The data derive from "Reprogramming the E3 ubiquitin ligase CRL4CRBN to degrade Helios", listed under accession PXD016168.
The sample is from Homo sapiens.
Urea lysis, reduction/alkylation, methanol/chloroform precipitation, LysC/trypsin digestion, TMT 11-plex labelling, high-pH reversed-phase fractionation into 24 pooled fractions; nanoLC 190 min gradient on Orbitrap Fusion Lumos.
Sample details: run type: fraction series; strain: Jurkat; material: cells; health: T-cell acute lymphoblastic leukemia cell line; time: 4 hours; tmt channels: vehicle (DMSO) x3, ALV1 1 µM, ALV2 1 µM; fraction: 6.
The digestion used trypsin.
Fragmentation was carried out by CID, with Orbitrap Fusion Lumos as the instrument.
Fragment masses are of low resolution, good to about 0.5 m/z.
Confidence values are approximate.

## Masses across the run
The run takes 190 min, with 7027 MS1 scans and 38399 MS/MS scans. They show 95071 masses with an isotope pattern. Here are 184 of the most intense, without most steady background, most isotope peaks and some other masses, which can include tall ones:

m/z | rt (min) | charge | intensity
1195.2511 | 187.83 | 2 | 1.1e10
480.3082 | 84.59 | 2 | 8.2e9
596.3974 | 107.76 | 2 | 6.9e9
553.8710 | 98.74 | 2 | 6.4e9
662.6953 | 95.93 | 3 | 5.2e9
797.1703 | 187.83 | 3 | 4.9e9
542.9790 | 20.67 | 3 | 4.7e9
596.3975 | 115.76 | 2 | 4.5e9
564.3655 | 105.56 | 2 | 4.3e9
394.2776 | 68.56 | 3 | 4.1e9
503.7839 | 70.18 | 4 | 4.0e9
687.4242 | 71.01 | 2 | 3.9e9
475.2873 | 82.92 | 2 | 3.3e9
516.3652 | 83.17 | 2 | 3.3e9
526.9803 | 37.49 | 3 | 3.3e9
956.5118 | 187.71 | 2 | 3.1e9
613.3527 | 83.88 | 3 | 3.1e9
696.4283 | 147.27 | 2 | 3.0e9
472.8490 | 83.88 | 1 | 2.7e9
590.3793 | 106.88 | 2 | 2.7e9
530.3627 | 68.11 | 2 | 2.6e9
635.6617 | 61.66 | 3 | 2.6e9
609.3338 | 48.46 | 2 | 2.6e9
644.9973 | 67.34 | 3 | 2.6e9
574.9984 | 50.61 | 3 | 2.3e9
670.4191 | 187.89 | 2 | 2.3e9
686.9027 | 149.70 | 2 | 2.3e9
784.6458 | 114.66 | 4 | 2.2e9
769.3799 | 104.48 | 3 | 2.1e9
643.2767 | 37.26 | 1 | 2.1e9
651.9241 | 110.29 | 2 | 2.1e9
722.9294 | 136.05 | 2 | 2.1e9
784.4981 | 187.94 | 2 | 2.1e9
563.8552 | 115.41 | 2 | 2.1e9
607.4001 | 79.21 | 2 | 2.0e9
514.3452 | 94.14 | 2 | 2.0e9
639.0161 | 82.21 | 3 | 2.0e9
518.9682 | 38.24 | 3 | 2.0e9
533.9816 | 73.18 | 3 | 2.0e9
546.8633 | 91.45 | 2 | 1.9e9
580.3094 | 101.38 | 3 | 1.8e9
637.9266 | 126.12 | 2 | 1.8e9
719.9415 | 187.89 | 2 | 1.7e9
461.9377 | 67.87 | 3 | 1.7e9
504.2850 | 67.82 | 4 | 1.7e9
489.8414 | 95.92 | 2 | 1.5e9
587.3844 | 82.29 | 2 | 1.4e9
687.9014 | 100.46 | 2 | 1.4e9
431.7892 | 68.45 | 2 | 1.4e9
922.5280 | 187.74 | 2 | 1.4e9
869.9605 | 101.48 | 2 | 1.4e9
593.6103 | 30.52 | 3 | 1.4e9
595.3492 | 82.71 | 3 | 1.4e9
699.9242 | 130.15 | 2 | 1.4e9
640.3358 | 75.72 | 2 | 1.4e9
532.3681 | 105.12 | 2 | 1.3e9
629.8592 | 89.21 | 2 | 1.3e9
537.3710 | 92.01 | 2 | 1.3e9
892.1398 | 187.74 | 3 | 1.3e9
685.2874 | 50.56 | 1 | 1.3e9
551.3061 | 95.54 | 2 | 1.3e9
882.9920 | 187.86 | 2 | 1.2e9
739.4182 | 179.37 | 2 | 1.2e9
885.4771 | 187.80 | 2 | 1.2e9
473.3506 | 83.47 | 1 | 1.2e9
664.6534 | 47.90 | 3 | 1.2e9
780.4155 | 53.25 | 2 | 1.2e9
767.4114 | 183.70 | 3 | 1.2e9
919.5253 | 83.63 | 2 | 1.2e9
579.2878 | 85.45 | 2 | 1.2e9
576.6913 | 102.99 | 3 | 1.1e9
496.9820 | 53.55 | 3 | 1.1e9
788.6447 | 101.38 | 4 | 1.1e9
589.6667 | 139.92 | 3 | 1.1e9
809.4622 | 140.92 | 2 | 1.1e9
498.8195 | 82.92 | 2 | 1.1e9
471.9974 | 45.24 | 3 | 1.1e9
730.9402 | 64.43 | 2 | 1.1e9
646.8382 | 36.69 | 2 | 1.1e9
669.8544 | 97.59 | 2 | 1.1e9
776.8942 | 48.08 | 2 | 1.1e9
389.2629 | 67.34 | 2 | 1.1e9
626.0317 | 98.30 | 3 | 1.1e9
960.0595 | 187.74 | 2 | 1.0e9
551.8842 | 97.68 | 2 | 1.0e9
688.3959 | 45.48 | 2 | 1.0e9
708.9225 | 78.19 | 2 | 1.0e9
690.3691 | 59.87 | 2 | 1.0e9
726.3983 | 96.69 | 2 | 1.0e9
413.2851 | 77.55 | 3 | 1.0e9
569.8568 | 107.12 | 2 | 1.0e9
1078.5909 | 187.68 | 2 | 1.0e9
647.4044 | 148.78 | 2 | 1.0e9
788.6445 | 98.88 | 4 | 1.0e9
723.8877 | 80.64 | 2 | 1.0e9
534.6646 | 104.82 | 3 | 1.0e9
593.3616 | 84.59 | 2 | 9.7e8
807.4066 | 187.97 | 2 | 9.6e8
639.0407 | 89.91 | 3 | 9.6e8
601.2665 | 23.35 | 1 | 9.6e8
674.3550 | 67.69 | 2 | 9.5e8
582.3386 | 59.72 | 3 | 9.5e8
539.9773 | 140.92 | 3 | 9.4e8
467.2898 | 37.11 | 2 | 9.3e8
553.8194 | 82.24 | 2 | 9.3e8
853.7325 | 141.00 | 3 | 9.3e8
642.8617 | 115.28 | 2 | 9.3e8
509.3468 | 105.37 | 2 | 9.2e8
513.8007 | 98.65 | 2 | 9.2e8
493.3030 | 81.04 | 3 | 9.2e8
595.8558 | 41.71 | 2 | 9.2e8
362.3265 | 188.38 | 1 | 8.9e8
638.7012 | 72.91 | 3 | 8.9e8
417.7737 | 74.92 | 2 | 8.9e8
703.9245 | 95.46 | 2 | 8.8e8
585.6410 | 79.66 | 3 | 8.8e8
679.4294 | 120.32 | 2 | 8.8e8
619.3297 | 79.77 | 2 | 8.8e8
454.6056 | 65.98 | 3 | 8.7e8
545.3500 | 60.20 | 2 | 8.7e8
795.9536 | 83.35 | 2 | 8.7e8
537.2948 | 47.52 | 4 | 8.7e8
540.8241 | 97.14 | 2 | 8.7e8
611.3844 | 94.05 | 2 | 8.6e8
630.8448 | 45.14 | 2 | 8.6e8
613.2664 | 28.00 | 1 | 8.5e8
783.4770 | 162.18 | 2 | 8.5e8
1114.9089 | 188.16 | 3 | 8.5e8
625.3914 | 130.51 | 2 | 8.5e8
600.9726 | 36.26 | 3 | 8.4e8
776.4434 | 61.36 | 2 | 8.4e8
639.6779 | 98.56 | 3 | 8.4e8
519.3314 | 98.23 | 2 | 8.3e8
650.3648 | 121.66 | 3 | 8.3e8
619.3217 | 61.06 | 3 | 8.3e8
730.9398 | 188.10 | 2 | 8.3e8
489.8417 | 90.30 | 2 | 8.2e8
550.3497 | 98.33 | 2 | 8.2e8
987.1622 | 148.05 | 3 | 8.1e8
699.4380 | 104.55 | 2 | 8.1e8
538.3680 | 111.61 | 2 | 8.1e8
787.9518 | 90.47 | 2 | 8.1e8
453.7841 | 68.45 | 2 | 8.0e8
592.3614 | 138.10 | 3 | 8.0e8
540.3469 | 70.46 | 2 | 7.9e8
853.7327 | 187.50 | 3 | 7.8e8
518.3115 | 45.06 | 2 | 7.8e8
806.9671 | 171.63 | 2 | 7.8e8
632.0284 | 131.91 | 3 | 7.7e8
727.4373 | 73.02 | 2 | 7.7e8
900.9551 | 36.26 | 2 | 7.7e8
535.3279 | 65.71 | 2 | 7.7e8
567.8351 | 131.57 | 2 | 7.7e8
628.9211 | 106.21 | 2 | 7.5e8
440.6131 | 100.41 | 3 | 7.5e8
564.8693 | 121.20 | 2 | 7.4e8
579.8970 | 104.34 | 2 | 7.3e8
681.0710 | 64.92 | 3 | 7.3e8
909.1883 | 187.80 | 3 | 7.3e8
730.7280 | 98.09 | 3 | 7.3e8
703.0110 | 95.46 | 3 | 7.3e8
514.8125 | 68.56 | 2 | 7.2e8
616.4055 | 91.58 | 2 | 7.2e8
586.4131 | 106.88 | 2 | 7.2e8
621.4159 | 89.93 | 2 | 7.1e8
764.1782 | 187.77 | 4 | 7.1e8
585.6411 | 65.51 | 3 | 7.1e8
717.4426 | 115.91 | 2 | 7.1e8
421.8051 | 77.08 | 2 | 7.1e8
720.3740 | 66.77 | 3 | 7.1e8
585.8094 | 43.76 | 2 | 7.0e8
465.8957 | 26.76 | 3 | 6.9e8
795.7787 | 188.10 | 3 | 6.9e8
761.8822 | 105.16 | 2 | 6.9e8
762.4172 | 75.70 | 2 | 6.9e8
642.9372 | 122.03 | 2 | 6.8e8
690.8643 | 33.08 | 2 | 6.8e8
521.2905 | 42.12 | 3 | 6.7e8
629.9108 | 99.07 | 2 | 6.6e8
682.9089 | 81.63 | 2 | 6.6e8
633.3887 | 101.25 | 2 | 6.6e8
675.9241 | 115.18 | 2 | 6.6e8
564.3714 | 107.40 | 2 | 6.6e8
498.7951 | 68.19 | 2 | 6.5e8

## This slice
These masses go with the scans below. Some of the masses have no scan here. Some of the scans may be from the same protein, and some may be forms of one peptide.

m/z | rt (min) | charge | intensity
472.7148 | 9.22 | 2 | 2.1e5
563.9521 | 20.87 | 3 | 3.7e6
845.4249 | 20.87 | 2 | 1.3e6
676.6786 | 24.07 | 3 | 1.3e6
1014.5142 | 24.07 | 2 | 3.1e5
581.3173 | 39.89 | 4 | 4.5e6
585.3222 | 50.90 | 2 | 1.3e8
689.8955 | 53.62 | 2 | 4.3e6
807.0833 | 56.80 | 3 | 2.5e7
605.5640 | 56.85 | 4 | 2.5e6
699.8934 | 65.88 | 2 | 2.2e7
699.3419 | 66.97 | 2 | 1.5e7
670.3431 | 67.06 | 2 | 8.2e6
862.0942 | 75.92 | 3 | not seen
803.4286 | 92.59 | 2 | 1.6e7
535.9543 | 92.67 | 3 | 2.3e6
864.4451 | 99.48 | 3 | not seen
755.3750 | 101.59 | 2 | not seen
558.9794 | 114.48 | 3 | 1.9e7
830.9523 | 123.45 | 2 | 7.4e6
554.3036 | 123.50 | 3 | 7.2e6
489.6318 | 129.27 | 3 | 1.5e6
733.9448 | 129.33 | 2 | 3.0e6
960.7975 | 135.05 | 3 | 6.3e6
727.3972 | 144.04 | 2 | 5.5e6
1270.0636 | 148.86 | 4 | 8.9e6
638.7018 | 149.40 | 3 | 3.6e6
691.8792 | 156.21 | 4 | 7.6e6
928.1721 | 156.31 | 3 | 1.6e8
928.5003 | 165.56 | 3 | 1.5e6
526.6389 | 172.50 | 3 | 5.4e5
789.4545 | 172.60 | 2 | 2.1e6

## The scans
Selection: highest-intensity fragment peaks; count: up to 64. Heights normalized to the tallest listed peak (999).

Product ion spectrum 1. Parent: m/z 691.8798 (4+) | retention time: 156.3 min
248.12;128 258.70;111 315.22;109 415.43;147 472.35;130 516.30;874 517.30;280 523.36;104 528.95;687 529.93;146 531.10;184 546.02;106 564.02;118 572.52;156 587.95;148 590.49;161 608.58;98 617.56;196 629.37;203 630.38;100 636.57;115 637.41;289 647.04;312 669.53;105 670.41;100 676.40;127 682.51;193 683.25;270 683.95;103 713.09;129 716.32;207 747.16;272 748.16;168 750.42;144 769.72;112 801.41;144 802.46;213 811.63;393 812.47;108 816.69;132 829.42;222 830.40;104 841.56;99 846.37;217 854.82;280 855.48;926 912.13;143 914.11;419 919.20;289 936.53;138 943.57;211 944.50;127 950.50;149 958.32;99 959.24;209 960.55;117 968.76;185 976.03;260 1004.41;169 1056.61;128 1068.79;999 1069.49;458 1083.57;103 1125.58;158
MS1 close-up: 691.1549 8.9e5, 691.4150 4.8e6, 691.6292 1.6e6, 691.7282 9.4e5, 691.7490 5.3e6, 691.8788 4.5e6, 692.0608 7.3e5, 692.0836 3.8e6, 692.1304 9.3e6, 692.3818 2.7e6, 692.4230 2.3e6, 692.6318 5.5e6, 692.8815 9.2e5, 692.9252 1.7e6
Ions assigned:
516.30 → y(3) +GT(-h2o)K(tmt)
258.70 → y(3)++
629.37 → y(4) +I
315.22 → y(4)++
590.49 → y(9)++
647.04 → y(10)++ +L
682.51 → y(11)++ +A
747.16 → y(12)++ +E
811.63 → y(13)++ +E
854.82 → y(14)++ +S
968.76 → y(16)++ +NI
716.32 → b(5)
829.42 → b(6) +I
943.57 → b(7) +N
1056.61 → b(8) +I
528.95 → b(8)++
919.20 → b(15)++
1068.79 → b(18)++ +LGE
841.56 → b(14)-H2O++
801.41 → a(6)
1125.58 → b(9)-H2O or b(19)++
517.30 → y(3) 13C
630.38 → y(4) 13C
830.40 → b(6) 13C
944.50 → b(7) 13C
Proposed peptide: (tmt)-AQTEGINISEEALNHLGEIGT(-h2o)K(tmt)
Posterior probability: 90%

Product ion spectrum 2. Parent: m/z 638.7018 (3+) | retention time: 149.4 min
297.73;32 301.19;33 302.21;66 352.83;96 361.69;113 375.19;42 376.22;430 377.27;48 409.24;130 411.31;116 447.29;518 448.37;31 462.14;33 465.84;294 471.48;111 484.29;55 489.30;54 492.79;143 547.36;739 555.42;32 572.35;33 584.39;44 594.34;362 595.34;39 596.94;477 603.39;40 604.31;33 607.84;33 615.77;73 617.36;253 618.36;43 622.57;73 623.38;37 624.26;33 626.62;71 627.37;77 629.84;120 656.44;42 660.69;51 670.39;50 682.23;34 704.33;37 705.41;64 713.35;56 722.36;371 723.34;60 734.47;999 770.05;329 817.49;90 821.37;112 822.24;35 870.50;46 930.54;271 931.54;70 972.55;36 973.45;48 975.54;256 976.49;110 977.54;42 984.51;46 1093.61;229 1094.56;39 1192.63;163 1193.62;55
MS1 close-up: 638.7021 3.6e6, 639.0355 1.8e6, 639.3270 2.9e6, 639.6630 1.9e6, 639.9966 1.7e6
Ions assigned:
376.22 → y(1) +K(tmt)
447.29 → y(2) +A
594.34 → y(3) +M(ox)
297.73 → y(3)++
722.36 → y(4) +Q
361.69 → y(4)++
821.37 → y(5) +V
411.31 → y(5)++
984.51 → y(6) +Y
492.79 → y(6)++
301.19 → b(1) +(tmt)-A
670.39 → b(4) +LQQ
817.49 → b(5) +F
409.24 → b(5)++
930.54 → b(6) +L
465.84 → b(6)++
1093.61 → b(7) +Y
547.36 → b(7)++
1192.63 → b(8) +V
596.94 → b(8)++
734.47 → b(10)++ +QM(ox)
770.05 → b(11)++ +A
704.33 → y(4)-H2O
705.41 → y(4)-NH3
377.27 → y(1) 13C
448.37 → y(2) 13C
595.34 → y(3) 13C
723.34 → y(4) 13C
822.24 → y(5) 13C
931.54 → b(6) 13C
1094.56 → b(7) 13C
1193.62 → b(8) 13C
Proposed peptide: (tmt)-ALQQFLYVQM(ox)AK(tmt)
Posterior probability: 99%

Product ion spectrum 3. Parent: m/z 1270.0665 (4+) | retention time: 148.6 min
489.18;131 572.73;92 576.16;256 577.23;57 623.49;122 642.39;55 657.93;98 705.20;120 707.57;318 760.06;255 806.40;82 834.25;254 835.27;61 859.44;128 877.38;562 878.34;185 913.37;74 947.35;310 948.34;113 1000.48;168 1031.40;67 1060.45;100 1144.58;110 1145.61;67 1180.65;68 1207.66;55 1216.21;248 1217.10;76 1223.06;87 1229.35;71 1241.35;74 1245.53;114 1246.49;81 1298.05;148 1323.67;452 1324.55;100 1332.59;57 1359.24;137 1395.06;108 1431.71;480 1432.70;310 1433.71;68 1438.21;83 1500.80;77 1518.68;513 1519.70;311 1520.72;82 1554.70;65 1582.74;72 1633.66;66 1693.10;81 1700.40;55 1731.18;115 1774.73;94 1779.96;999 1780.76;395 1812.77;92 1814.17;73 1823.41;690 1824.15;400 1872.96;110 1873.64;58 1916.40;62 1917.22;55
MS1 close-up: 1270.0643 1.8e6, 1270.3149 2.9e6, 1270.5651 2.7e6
Ions assigned: nothing assigned
Proposed peptide: no reliable match

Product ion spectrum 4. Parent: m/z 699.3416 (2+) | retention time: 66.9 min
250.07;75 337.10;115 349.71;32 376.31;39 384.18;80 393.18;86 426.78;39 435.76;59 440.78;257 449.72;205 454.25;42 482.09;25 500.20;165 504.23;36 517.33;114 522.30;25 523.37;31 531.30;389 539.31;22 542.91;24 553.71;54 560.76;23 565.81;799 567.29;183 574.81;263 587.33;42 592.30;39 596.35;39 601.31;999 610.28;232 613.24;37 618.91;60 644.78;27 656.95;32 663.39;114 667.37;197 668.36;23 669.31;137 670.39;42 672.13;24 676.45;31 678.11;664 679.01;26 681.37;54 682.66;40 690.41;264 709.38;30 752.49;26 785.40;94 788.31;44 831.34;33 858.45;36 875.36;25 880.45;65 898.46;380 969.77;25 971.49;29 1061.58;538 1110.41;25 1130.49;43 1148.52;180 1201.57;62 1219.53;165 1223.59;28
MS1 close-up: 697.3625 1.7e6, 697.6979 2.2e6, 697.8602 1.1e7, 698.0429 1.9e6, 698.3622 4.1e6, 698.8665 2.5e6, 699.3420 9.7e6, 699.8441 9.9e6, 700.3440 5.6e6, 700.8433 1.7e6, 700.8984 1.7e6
Ions assigned:
250.07 → y(2) +AC(cam)
337.10 → y(3) +S
500.20 → y(4) +Y
613.24 → y(5) +L
831.34 → y(7) +MS
454.25 → b(2) +(tmt)-SH
567.29 → b(3) +L
785.40 → b(5) +MS
393.18 → b(5)++
898.46 → b(6) +L
449.72 → b(6)++
1061.58 → b(7) +Y
531.30 → b(7)++
1148.52 → b(8) +S
574.81 → b(8)++
1219.53 → b(9) +A
610.28 → b(9)++
482.09 → y(4)-H2O
384.18 → b(5)-H2O++
880.45 → b(6)-H2O
440.78 → b(6)-H2O++
1130.49 → b(8)-H2O
565.81 → b(8)-H2O++
1201.57 → b(9)-H2O
601.31 → b(9)-H2O++
539.31 → a(3)
690.41 → precursor-H2O++
Proposed peptide: (tmt)-SHLMSLYSAC(cam)
Posterior probability: 99%

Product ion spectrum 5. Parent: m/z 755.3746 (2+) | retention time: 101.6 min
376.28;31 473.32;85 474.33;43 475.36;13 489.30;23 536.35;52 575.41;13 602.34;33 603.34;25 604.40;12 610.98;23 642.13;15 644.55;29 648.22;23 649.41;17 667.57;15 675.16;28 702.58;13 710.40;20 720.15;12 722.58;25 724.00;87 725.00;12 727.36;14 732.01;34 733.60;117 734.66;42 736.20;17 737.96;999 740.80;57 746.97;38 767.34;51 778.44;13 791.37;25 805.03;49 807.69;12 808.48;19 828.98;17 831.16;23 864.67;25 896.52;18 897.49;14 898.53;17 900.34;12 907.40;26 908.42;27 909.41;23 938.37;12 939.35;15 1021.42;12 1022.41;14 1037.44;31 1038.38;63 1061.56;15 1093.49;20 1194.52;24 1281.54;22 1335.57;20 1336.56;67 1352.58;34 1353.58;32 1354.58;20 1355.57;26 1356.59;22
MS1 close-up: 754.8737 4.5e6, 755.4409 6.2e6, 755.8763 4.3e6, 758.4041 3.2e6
Ions assigned: nothing assigned
Proposed peptide: none found

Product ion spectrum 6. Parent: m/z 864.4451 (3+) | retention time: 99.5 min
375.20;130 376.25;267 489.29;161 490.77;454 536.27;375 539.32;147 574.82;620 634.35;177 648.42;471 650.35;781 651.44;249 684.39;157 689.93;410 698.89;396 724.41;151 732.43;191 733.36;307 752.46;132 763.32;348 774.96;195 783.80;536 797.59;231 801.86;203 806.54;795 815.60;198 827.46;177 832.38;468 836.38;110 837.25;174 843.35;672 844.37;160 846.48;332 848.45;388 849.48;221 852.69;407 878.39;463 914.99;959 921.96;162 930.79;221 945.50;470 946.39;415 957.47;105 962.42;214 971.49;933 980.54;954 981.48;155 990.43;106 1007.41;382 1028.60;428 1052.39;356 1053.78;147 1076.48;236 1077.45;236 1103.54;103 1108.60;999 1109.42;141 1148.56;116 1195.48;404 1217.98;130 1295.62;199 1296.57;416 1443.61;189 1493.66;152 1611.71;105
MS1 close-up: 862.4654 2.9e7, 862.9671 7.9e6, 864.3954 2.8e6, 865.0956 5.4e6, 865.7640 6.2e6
Ions assigned:
376.25 → y(1) +K(tmt)
536.27 → y(2) +C(cam)
650.35 → y(3) +N
763.32 → y(4) +L
878.39 → y(5) +D
1007.41 → y(6) +E
1195.48 → y(8) +ST
1296.57 → y(9) +T
1443.61 → y(10) +F
1611.71 → y(12) +PA
806.54 → y(12)++
752.46 → b(6)
980.54 → b(8) +LD
490.77 → b(8)++
539.32 → b(9)++ +P
1148.56 → b(10) +A
574.82 → b(10)++
1295.62 → b(11) +F
648.42 → b(11)++
698.89 → b(12)++ +T
914.99 → b(16)++
971.49 → b(17)++ +L
1028.60 → b(18)++ +N
990.43 → y(6)-NH3
797.59 → y(12)-H2O++
689.93 → b(12)-H2O++
733.36 → b(13)-H2O++
724.41 → a(6)
962.42 → b(17)-H2O++ or b(8)-H2O
1077.45 → b(9) or y(18)++
1108.60 → y(7) or b(19)++
651.44 → y(3) 13C
981.48 → b(8) 13C
Proposed peptide: (tmt)-AHSLGGLDPAFTSTEDLNC(cam)K(tmt)
Posterior probability: 99%

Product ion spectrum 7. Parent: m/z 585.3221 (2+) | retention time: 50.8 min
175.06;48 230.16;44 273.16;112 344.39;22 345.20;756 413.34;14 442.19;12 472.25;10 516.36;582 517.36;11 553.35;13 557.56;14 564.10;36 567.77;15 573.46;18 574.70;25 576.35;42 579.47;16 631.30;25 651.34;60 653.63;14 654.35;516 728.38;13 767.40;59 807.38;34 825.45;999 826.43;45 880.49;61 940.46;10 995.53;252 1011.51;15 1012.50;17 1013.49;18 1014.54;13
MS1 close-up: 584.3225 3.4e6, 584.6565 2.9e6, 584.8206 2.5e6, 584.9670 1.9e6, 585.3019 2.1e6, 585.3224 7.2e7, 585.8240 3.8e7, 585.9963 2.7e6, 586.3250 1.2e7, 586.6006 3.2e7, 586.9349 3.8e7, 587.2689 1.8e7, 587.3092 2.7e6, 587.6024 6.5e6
Ions assigned:
175.06 → y(1) +R
516.36 → y(4) +LLD
631.30 → y(5) +D
825.45 → y(7) +PP
345.20 → b(1) +(tmt)-D
654.35 → b(4) +PPD
767.40 → b(5) +L
880.49 → b(6) +L
995.53 → b(7) +D
273.16 → y(2)-NH3
807.38 → y(7)-H2O
576.35 → precursor-H2O++
517.36 → y(4) 13C
826.43 → y(7) 13C
Proposed peptide: (tmt)-DPPDLLDR
Posterior probability: 99%

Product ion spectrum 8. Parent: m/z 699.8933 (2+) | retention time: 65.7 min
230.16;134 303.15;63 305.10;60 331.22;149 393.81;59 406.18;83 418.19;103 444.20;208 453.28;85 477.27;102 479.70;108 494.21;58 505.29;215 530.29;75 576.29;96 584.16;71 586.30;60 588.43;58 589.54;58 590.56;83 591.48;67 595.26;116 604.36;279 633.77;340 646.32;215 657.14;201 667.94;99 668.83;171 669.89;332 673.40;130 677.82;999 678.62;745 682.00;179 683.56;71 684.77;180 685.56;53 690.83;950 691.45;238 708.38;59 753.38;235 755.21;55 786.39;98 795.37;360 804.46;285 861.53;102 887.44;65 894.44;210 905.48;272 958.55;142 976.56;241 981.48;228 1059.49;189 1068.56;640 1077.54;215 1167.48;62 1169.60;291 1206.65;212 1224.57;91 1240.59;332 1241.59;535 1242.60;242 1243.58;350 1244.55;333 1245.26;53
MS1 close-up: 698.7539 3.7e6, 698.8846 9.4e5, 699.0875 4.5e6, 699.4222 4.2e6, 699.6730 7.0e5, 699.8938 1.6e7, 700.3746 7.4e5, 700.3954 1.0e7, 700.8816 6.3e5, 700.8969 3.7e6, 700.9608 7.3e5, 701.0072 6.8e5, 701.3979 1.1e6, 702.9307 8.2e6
Ions assigned:
494.21 → y(4)
595.26 → y(5) +T
708.38 → y(6) +L
795.37 → y(7) +S
894.44 → y(8) +V
981.48 → y(9) +S
1068.56 → y(10) +S
331.22 → b(1) +(tmt)-T
418.19 → b(2) +S
505.29 → b(3) +S
604.36 → b(4) +V
804.46 → b(6) +SL
905.48 → b(7) +T
976.56 → b(8) +A
1077.54 → b(9) +T
1224.57 → b(10) +F
305.10 → y(2)-NH3
406.18 → y(3)-NH3
586.30 → b(4)-H2O
673.40 → b(5)-H2O
786.39 → b(6)-H2O
887.44 → b(7)-H2O
958.55 → b(8)-H2O
1059.49 → b(9)-H2O
1206.65 → b(10)-H2O
303.15 → a(1)
576.29 → a(4)
477.27 → a(3) or y(4)-NH3
690.83 → precursor-H2O++
Proposed peptide: (tmt)-TSSVSLTATFR
Posterior probability: 99%

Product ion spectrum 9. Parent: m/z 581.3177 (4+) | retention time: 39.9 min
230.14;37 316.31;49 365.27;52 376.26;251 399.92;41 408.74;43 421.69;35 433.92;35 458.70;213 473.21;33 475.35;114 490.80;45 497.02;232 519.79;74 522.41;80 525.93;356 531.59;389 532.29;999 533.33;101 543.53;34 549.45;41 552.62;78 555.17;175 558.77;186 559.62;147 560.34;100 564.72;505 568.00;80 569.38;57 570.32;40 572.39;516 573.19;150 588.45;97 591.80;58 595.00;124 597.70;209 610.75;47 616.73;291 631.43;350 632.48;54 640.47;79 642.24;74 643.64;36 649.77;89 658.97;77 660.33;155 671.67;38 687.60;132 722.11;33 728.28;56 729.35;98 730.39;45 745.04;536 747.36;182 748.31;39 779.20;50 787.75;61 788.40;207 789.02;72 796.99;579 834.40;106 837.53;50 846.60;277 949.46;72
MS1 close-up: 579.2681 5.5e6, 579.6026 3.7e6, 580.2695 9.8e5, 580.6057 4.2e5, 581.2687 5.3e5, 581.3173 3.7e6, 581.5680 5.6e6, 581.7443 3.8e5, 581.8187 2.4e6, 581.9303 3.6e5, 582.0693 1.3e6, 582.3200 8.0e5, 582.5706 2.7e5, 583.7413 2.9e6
Ions assigned: nothing assigned
Proposed peptide: no confident match

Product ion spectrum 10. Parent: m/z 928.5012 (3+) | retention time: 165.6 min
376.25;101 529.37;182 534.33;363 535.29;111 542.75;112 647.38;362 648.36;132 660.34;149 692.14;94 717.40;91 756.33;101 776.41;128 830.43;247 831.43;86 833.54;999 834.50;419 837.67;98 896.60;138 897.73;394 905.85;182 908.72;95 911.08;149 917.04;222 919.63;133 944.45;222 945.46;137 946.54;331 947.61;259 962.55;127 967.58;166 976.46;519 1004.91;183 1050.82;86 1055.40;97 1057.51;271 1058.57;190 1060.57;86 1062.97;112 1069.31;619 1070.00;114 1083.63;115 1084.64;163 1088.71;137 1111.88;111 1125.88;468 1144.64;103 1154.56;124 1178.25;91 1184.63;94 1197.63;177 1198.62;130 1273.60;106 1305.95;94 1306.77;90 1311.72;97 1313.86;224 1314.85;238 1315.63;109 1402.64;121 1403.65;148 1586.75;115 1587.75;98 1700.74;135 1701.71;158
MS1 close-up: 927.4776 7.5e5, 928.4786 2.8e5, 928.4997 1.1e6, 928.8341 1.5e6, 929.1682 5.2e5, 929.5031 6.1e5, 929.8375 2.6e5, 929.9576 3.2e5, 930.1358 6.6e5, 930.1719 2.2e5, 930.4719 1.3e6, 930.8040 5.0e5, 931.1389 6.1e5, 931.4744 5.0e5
Ions assigned:
376.25 → y(1) +K(tmt)
534.33 → y(3) +GT
647.38 → y(4) +I
776.41 → y(5) +E
833.54 → y(6) +G
946.54 → y(7) +L
1083.63 → y(8) +H
1197.63 → y(9) +N
756.33 → y(12)++ +EAL
1062.97 → y(18)++
660.34 → b(4)
717.40 → b(5) +G
830.43 → b(6) +I
944.45 → b(7) +N
1057.51 → b(8) +I
1144.64 → b(9) +S
1273.60 → b(10) +E
1402.64 → b(11) +E
1586.75 → b(13) +AL
1700.74 → b(14) +N
919.63 → b(15)++ +H
976.46 → b(16)++ +L
1004.91 → b(17)++ +G
1069.31 → b(18)++ +E
1125.88 → b(19)++ +I
1154.56 → b(20)++ +G
535.29 → y(3) 13C
648.36 → y(4) 13C
831.43 → b(6) 13C
834.50 → y(6) 13C
945.46 → b(7) 13C
1058.57 → b(8) 13C
1198.62 → y(9) 13C
1587.75 → b(13) 13C
1701.71 → b(14) 13C
Proposed peptide: (tmt)-AQ(deam)TEGINISEEALNHLGEIGTK(tmt)
Posterior probability: 85%

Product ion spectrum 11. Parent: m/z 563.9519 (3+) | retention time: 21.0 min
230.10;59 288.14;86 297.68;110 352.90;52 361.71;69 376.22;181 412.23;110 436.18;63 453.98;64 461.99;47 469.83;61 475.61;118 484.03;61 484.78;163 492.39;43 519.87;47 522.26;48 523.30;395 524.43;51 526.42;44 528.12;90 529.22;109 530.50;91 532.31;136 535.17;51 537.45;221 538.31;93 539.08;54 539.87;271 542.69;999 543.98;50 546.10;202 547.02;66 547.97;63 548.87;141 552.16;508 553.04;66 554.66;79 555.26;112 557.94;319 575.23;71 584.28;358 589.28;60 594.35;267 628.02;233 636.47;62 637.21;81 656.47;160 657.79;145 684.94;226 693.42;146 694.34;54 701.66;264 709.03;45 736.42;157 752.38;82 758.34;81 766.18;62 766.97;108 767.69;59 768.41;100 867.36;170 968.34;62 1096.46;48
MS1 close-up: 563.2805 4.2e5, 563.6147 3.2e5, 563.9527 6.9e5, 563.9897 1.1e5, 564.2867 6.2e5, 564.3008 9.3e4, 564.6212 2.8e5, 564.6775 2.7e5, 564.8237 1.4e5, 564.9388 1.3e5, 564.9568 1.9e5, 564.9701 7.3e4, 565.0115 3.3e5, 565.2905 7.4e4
Ions assigned:
376.22 → y(1) +K(tmt)
523.30 → y(2) +M(ox)
594.35 → y(3) +A
297.68 → y(3)++
361.71 → y(4)++ +Q
412.23 → y(5)++ +T
469.83 → y(6)++ +D
589.28 → b(3) +(tmt)-TEE
752.38 → b(4) +Y
867.36 → b(5) +D
968.34 → b(6) +T
484.78 → b(6)++
1096.46 → b(7) +Q
548.87 → b(7)++
584.28 → b(8)++ +A
657.79 → b(9)++ +M(ox)
539.87 → b(7)-H2O++
575.23 → b(8)-H2O++
557.94 → precursor-H2O+++
524.43 → y(2) 13C
Proposed peptide: (tmt)-TEEYDTQAM(ox)K(tmt)
Posterior probability: 99%

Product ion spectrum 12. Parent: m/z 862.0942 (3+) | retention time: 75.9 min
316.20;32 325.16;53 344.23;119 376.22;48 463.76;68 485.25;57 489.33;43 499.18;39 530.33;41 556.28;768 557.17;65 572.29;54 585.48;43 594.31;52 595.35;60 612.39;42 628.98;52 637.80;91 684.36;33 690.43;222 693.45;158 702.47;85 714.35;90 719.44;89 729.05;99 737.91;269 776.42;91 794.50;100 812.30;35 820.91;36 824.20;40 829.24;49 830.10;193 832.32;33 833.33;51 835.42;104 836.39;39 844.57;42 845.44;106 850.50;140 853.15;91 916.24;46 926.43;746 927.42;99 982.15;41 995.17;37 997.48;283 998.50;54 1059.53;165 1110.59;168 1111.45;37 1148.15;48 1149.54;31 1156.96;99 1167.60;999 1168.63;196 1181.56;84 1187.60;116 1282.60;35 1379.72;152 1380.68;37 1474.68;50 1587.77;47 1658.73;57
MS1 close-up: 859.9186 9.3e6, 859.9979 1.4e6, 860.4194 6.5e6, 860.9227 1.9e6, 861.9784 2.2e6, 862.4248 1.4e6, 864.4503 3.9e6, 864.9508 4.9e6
Ions assigned:
714.35 → y(6)
829.24 → y(7) +D
926.43 → y(8) +P
463.76 → y(8)++
997.48 → y(9) +A
499.18 → y(9)++
1110.59 → y(10) +L
1181.56 → y(11) +A
485.25 → b(3) +(tmt)-PSA
572.29 → b(4) +S
719.44 → b(5) +F
776.42 → b(6) +G
1059.53 → b(9) +SPV
1187.60 → b(10) +Q
637.80 → b(11)++ +S
702.47 → b(12)++ +E
1474.68 → b(13) +A
737.91 → b(13)++
1587.77 → b(14) +L
794.50 → b(14)++
1658.73 → b(15) +A
830.10 → b(15)++
1156.96 → b(21)++
812.30 → y(7)-NH3
690.43 → y(13)-H2O++
845.44 → b(7)-H2O
628.98 → b(11)-H2O++
693.45 → b(12)-H2O++
729.05 → b(13)-H2O++
820.91 → b(15)-H2O++
1148.15 → b(21)-H2O++
835.42 → a(7)
927.42 → y(8) 13C
998.50 → y(9) 13C
1111.45 → y(10) 13C
Proposed peptide: (tmt)-PSASFGSPVQSEALAPDSMSHPR
Posterior probability: 99%

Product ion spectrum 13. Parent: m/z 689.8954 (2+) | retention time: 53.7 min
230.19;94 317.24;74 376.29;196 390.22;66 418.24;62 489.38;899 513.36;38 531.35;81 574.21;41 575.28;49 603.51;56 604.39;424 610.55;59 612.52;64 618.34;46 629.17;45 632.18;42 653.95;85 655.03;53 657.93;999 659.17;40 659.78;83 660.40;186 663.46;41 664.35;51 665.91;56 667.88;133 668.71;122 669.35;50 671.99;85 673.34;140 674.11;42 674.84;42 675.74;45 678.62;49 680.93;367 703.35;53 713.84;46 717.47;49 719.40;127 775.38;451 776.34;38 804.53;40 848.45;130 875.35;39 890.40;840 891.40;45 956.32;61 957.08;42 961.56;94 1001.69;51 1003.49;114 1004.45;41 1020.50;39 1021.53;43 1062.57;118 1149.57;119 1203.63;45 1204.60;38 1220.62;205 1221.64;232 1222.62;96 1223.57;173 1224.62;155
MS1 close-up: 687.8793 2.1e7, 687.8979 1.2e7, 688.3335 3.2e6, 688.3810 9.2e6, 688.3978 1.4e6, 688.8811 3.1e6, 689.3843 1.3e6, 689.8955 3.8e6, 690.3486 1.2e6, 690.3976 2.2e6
Ions assigned:
376.29 → y(1) +K(tmt)
489.38 → y(2) +L
604.39 → y(3) +D
719.40 → y(4) +D
848.45 → y(5) +E
961.56 → y(6) +I
1062.57 → y(7) +T
317.24 → b(1) +(tmt)-S
418.24 → b(2) +T
531.35 → b(3) +I
660.40 → b(4) +E
775.38 → b(5) +D
890.40 → b(6) +D
1003.49 → b(7) +L
513.36 → b(3)-H2O
390.22 → a(2)
680.93 → precursor-H2O++
776.34 → b(5) 13C
891.40 → b(6) 13C
1004.45 → b(7) 13C
Proposed peptide: (tmt)-STIEDDLK(tmt)
Posterior probability: 99%

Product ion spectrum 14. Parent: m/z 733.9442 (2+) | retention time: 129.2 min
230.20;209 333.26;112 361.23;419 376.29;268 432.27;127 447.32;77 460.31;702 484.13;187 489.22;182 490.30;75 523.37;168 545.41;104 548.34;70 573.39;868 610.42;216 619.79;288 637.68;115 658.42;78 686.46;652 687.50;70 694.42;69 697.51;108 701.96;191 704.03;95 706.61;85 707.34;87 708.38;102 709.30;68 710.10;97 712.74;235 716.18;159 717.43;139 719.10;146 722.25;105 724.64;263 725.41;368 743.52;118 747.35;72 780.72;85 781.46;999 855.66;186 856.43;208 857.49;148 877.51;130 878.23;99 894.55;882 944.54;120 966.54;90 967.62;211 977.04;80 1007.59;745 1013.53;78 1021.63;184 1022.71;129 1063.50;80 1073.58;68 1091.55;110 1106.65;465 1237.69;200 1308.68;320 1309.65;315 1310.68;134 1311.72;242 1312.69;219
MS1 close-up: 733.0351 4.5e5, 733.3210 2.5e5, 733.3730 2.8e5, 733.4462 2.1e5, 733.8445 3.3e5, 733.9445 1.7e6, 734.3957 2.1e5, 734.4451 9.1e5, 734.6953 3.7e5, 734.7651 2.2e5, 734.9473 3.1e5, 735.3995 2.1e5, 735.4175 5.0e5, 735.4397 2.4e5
Ions assigned:
376.29 → y(1) +K(tmt)
523.37 → y(2) +F
610.42 → y(3) +S
781.46 → y(5) +GN
894.55 → y(6) +I
1007.59 → y(7) +I
1106.65 → y(8) +V
361.23 → b(1) +(tmt)-M
460.31 → b(2) +V
573.39 → b(3) +I
686.46 → b(4) +I
743.52 → b(5) +G
944.54 → b(7) +NS
1091.55 → b(8) +F
877.51 → y(6)-NH3
1073.58 → b(8)-H2O
333.26 → a(1)
432.27 → a(2)
545.41 → a(3)
658.42 → a(4)
687.50 → b(4) 13C
Proposed peptide: (tmt)-MVIIGNSFK(tmt)
Posterior probability: 99%

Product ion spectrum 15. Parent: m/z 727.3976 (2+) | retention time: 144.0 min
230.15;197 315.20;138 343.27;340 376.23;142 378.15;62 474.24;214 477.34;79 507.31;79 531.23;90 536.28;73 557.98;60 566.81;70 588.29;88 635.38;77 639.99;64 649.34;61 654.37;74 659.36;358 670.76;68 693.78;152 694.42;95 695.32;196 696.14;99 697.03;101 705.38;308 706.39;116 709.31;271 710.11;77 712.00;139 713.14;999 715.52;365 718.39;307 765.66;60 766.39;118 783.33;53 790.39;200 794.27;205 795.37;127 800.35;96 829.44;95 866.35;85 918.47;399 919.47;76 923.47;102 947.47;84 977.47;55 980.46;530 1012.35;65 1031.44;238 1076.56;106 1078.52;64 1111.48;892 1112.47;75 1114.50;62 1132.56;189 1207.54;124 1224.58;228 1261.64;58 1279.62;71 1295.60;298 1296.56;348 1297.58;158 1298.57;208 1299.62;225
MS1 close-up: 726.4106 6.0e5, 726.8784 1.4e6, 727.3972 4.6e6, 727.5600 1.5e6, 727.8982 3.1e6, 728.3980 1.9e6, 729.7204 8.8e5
Ions assigned:
536.28 → y(4)
795.37 → y(6) +MQ
866.35 → y(7) +A
923.47 → y(8) +G
980.46 → y(9) +G
1111.48 → y(10) +M
343.27 → b(1) +(tmt)-L
474.24 → b(2) +M
531.23 → b(3) +G
588.29 → b(4) +G
659.36 → b(5) +A
790.39 → b(6) +M
918.47 → b(7) +Q
1031.44 → b(8) +L
1132.56 → b(9) +T
1279.62 → b(10) +F
1114.50 → b(9)-H2O
1261.64 → b(10)-H2O
315.20 → a(1)
718.39 → precursor-H2O++
919.47 → b(7) 13C
1112.47 → y(10) 13C
Proposed peptide: (tmt)-LMGGAMQLTFR
Posterior probability: 99%

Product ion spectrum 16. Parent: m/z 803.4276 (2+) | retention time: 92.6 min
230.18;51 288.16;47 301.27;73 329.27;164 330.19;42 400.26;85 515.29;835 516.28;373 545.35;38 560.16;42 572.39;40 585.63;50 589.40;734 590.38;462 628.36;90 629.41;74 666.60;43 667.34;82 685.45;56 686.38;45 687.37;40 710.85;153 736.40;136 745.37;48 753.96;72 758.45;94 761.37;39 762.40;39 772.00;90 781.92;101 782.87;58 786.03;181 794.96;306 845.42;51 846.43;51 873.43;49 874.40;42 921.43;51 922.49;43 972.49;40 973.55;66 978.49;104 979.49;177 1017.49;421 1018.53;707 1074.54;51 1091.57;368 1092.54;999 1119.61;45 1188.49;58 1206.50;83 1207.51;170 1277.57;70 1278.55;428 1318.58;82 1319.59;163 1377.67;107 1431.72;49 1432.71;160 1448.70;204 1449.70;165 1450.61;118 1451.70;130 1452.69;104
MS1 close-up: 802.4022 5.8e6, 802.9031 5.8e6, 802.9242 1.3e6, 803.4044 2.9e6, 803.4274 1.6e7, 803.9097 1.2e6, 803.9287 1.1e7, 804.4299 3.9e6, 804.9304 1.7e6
Ions assigned:
288.16 → y(2) +LR
589.40 → y(5) +TSL
761.37 → y(7) +GD
921.43 → y(8) +C(cam)
978.49 → y(9) +G
1091.57 → y(10) +L
1206.50 → y(11) +D
1277.57 → y(12) +A
329.27 → b(1) +(tmt)-V
400.26 → b(2) +A
515.29 → b(3) +D
628.36 → b(4) +L
685.45 → b(5) +G
845.42 → b(6) +C(cam)
1017.49 → b(8) +GD
1318.58 → b(11) +TSL
1431.72 → b(12) +L
572.39 → y(5)-NH3
1074.54 → y(10)-NH3
667.34 → b(5)-H2O
301.27 → a(1)
516.28 → b(3) 13C
Proposed peptide: (tmt)-VADLGC(cam)GDTSLLR
Posterior probability: 99%

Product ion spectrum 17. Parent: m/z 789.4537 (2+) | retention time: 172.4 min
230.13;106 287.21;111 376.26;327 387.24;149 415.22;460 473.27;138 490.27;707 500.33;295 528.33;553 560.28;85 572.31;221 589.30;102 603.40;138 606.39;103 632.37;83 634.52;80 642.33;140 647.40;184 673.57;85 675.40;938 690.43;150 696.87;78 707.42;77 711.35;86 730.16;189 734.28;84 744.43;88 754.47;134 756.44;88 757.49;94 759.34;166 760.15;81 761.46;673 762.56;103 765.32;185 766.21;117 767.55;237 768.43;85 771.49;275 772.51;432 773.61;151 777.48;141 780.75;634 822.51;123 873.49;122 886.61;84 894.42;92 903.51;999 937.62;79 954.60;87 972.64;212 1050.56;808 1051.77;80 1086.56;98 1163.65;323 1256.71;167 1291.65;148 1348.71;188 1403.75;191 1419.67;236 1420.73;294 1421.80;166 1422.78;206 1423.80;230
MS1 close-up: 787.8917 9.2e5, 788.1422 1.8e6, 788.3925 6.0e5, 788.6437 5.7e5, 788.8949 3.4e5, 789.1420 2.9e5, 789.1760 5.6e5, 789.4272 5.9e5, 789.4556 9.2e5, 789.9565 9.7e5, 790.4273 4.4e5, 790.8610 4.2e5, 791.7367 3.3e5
Ions assigned:
606.39 → y(5)
903.51 → y(8) +PTV
1050.56 → y(9) +F
1163.65 → y(10) +I
1291.65 → y(11) +Q
287.21 → b(1) +(tmt)-G
415.22 → b(2) +Q
528.33 → b(3) +I
675.40 → b(4) +F
772.51 → b(5) +P
873.49 → b(6) +T
972.64 → b(7) +V
1086.56 → b(8) +N
1256.71 → b(10) +GL
1403.75 → b(11) +F
589.30 → y(5)-NH3
754.47 → b(5)-H2O
954.60 → b(7)-H2O
387.24 → a(2)
500.33 → a(3)
647.40 → a(4)
744.43 → a(5)
780.75 → precursor-H2O++
773.61 → b(5) 13C
Proposed peptide: (tmt)-GQIFPTVNGLFR
Posterior probability: 99%

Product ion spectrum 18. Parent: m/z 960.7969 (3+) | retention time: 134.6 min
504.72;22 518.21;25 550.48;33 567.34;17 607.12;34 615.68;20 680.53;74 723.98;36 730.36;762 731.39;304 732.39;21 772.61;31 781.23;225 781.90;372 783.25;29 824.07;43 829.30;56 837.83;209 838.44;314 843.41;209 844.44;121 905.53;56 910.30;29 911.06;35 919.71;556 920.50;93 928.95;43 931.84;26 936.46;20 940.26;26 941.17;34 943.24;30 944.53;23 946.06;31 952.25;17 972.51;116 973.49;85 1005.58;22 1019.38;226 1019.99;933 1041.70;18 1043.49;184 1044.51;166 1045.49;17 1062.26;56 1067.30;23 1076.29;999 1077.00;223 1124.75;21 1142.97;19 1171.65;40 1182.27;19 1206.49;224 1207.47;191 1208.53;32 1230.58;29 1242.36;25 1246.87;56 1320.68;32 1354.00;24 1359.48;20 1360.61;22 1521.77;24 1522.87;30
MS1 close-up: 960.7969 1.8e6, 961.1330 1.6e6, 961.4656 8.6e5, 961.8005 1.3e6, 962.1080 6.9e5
Ions assigned:
518.21 → y(4)
730.36 → y(6) +PD
843.41 → y(7) +I
972.51 → y(8) +E
1043.49 → y(9) +A
1206.49 → y(10) +Y
1521.77 → y(13) +SDI
567.34 → b(3) +(tmt)-SHL
783.25 → b(5) +SE
1230.58 → b(9)
723.98 → b(11)++ +ES
781.23 → b(12)++ +D
837.83 → b(13)++ +I
919.71 → b(14)++ +Y
1019.38 → b(16)++ +AE
1076.29 → b(17)++ +I
731.39 → y(6) 13C
844.44 → y(7) 13C
973.49 → y(8) 13C
1207.47 → y(10) 13C
Proposed peptide: (tmt)-SHLSESC(cam)SIESDIYAEIPDETLR
Posterior probability: 99%

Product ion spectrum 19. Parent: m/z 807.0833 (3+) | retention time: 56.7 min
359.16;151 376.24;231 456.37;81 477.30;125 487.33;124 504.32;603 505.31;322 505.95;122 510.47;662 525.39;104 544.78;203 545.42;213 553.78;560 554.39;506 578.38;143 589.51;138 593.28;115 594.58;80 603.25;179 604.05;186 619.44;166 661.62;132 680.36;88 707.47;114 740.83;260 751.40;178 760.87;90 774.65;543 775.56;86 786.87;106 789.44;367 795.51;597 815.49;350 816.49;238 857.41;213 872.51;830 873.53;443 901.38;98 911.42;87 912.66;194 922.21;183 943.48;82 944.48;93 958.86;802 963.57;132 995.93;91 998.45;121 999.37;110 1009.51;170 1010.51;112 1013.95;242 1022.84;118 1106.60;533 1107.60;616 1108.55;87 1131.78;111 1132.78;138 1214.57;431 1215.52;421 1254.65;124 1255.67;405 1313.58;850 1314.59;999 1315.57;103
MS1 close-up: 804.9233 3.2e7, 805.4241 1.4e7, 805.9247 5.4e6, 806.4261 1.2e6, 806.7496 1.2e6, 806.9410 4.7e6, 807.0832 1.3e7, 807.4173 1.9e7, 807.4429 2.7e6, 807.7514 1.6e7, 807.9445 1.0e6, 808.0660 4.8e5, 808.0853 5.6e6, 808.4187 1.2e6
Ions assigned:
376.24 → y(1) +K(tmt)
504.32 → y(2) +Q
619.44 → y(3) +D
815.49 → y(5) +PV
872.51 → y(6) +G
1009.51 → y(7) +H
1106.60 → y(8) +P
553.78 → y(8)++
603.25 → y(9)++ +V
995.93 → y(16)++
593.28 → b(3) +(tmt)-SLY
680.36 → b(4) +S
751.40 → b(5) +A
911.42 → b(6) +C(cam)
998.45 → b(7) +S
1214.57 → b(9) +SE
1313.58 → b(10) +V
774.65 → b(12)++ +PH
958.86 → b(16)++
487.33 → y(2)-NH3
816.49 → y(5) 13C
873.53 → y(6) 13C
1010.51 → y(7) 13C
Proposed peptide: (tmt)-SLYSAC(cam)SSEVPHGPVDQK(tmt)
Posterior probability: 99%

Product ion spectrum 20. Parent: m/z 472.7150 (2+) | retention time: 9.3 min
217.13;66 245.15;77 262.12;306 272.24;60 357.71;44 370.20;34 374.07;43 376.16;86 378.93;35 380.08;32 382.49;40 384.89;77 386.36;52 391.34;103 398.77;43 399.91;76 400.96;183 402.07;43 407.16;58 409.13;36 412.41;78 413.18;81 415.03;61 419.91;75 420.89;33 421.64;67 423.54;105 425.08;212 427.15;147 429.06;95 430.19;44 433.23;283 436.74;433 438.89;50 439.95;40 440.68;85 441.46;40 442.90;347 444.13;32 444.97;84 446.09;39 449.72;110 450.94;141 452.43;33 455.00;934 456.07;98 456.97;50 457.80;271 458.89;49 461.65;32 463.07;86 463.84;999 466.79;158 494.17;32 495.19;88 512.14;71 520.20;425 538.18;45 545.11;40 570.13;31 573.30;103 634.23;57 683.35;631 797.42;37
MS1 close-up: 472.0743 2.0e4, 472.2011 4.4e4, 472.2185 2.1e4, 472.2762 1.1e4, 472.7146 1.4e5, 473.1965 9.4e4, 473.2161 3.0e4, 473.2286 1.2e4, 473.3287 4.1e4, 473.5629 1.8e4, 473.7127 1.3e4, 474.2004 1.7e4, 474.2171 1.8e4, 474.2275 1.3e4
Ions assigned: nothing assigned
Proposed peptide: not identified

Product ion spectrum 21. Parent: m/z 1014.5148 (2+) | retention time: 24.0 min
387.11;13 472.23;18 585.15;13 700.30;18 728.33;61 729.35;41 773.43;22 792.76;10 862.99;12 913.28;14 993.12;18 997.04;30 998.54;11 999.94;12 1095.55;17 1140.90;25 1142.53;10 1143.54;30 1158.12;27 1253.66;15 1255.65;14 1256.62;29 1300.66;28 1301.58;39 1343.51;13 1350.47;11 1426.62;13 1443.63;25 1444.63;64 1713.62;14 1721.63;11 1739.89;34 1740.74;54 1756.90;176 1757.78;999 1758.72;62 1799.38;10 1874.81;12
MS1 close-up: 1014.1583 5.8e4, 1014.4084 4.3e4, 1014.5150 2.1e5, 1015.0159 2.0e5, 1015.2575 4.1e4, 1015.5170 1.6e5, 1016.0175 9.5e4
Ions assigned:
773.43 → y(7)
1300.66 → y(12)
472.23 → b(2) +(tmt)-NQ
728.33 → b(4) +QQ
1142.53 → b(8)
1255.65 → b(9) +L
1443.63 → b(11) +ST
1756.90 → b(14) +PTD
1739.89 → b(14)-NH3
Proposed peptide: (tmt)-NQQQPSTELSTPTDPR
Posterior probability: 90%

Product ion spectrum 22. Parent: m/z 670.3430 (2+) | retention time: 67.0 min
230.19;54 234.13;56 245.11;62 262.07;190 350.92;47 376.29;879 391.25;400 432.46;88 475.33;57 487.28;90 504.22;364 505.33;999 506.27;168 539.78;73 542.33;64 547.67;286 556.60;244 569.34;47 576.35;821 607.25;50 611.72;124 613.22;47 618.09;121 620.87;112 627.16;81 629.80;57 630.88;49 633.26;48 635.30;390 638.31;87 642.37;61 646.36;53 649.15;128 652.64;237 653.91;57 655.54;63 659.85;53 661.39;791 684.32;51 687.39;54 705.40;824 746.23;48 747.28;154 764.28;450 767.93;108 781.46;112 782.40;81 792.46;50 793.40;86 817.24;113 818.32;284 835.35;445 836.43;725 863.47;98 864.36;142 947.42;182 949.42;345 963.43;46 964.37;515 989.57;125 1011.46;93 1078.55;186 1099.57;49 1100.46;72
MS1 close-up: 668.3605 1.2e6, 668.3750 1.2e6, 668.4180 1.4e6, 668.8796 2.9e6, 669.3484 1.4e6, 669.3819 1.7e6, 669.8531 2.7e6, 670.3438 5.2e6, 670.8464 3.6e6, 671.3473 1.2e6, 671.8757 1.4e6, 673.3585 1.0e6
Ions assigned:
376.29 → y(1) +K(tmt)
505.33 → y(2) +E
576.35 → y(3) +A
705.40 → y(4) +E
836.43 → y(5) +M
949.42 → y(6) +L
475.33 → y(6)++
1078.55 → y(7) +E
539.78 → y(7)++
613.22 → y(8)++ +F
262.07 → b(2) +NF
391.25 → b(3) +E
504.22 → b(4) +L
635.30 → b(5) +M
764.28 → b(6) +E
835.35 → b(7) +A
964.37 → b(8) +E
687.39 → y(4)-H2O
245.11 → b(2)-NH3
746.23 → b(6)-H2O
747.28 → b(6)-NH3
818.32 → b(7)-NH3
947.42 → b(8)-NH3
234.13 → a(2)
607.25 → a(5)
487.28 → y(2)-H2O or b(4)-NH3
661.39 → precursor-H2O++
506.27 → y(2) 13C
Proposed peptide: NFELMEAEK(tmt)
Posterior probability: 99%

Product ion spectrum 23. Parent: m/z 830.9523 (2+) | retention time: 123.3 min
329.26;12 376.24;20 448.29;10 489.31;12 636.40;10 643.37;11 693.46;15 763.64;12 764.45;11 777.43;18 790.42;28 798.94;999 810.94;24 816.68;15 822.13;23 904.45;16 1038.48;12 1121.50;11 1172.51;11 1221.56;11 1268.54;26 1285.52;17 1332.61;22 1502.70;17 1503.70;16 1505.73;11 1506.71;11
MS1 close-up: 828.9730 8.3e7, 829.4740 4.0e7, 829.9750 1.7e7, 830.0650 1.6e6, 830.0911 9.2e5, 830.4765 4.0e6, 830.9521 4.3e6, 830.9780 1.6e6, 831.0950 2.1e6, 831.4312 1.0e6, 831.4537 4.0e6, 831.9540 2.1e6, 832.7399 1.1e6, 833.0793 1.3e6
Ions assigned:
376.24 → y(1) +K(tmt)
489.31 → y(2) +L
636.40 → y(3) +F
693.46 → y(4) +G
1332.61 → y(9)
1172.51 → b(8)
1268.54 → b(9)-NH3
448.29 → a(2)
822.13 → precursor-H2O++
Proposed peptide: (tmt)-VFM(ox)NC(cam)AGFLK(tmt)
Posterior probability: 90%

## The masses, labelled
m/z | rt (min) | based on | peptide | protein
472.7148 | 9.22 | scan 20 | unknown | -
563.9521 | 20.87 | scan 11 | (tmt)-TEEYDTQAM(ox)K(tmt) | CLPTM1L
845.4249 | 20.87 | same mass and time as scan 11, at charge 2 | (tmt)-TEEYDTQAM(ox)K(tmt) | CLPTM1L
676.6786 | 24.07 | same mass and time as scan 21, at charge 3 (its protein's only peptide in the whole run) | (tmt)-NQQQPSTELSTPTDPR | ZC3H6 (rests on one peptide)
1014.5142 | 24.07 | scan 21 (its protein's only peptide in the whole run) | (tmt)-NQQQPSTELSTPTDPR | ZC3H6 (rests on one peptide)
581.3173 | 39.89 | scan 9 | unknown | -
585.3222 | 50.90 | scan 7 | (tmt)-DPPDLLDR | STRBP
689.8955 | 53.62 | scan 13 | (tmt)-STIEDDLK(tmt) | SIPA1L3
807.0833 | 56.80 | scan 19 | (tmt)-SLYSAC(cam)SSEVPHGPVDQK(tmt) | BAG2
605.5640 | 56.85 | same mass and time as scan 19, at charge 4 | (tmt)-SLYSAC(cam)SSEVPHGPVDQK(tmt) | BAG2
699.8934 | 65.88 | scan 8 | (tmt)-TSSVSLTATFR | ZC3HAV1
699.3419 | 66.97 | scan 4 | (tmt)-SHLMSLYSAC(cam) | BAG2
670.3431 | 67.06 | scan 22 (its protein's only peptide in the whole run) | NFELMEAEK(tmt) | ERLIN1 (rests on one peptide)
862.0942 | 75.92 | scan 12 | (tmt)-PSASFGSPVQSEALAPDSMSHPR | BLTP3A
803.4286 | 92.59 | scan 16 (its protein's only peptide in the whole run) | (tmt)-VADLGC(cam)GDTSLLR | HENMT1 (rests on one peptide)
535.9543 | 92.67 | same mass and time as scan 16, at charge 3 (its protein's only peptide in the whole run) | (tmt)-VADLGC(cam)GDTSLLR | HENMT1 (rests on one peptide)
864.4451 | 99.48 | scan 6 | (tmt)-AHSLGGLDPAFTSTEDLNC(cam)K(tmt) | SIPA1L3
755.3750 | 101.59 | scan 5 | unknown | -
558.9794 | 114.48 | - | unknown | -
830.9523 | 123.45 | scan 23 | (tmt)-VFM(ox)NC(cam)AGFLK(tmt) | SUPT6H
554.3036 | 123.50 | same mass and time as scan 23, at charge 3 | (tmt)-VFM(ox)NC(cam)AGFLK(tmt) | SUPT6H
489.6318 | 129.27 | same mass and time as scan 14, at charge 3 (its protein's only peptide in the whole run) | (tmt)-MVIIGNSFK(tmt) | SRRD (rests on one peptide)
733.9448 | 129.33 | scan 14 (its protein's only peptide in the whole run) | (tmt)-MVIIGNSFK(tmt) | SRRD (rests on one peptide)
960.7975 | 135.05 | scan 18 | (tmt)-SHLSESC(cam)SIESDIYAEIPDETLR | PTK2B
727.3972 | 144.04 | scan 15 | (tmt)-LMGGAMQLTFR | BLTP3A
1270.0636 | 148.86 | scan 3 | unknown | -
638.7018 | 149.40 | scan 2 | (tmt)-ALQQFLYVQM(ox)AK(tmt) | SUPT6H
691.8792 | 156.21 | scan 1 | (tmt)-AQTEGINISEEALNHLGEIGT(-h2o)K(tmt) | RUVBL1
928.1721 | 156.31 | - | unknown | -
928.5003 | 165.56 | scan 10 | (tmt)-AQ(deam)TEGINISEEALNHLGEIGTK(tmt) | RUVBL1
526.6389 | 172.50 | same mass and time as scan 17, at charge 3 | (tmt)-GQIFPTVNGLFR | SUPT6H
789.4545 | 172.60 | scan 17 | (tmt)-GQIFPTVNGLFR | SUPT6H

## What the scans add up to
- Scans 2, 17 and 23: 3 peptides of Transcription elongation factor SPT6 (SUPT6H, Q7KZ85). These scans cover residues 716-727, 1027-1036 and 1498-1509 of its 1726 residues.
- Scans 4 and 19: 2 peptides of BAG family molecular chaperone regulator 2 (BAG2, O95816). These scans cover residues 133-154 of its 211 residues.
- Scans 6 and 13: 2 peptides of Signal-induced proliferation-associated 1-like protein 3 (SIPA1L3, O60292). These scans cover residues 389-408 and 1508-1515 of its 1781 residues.
- Scans 12 and 15: 2 peptides of Bridge-like lipid transfer protein family member 3A (BLTP3A, Q6BDS2). These scans cover residues 351-361 and 752-774 of its 1440 residues.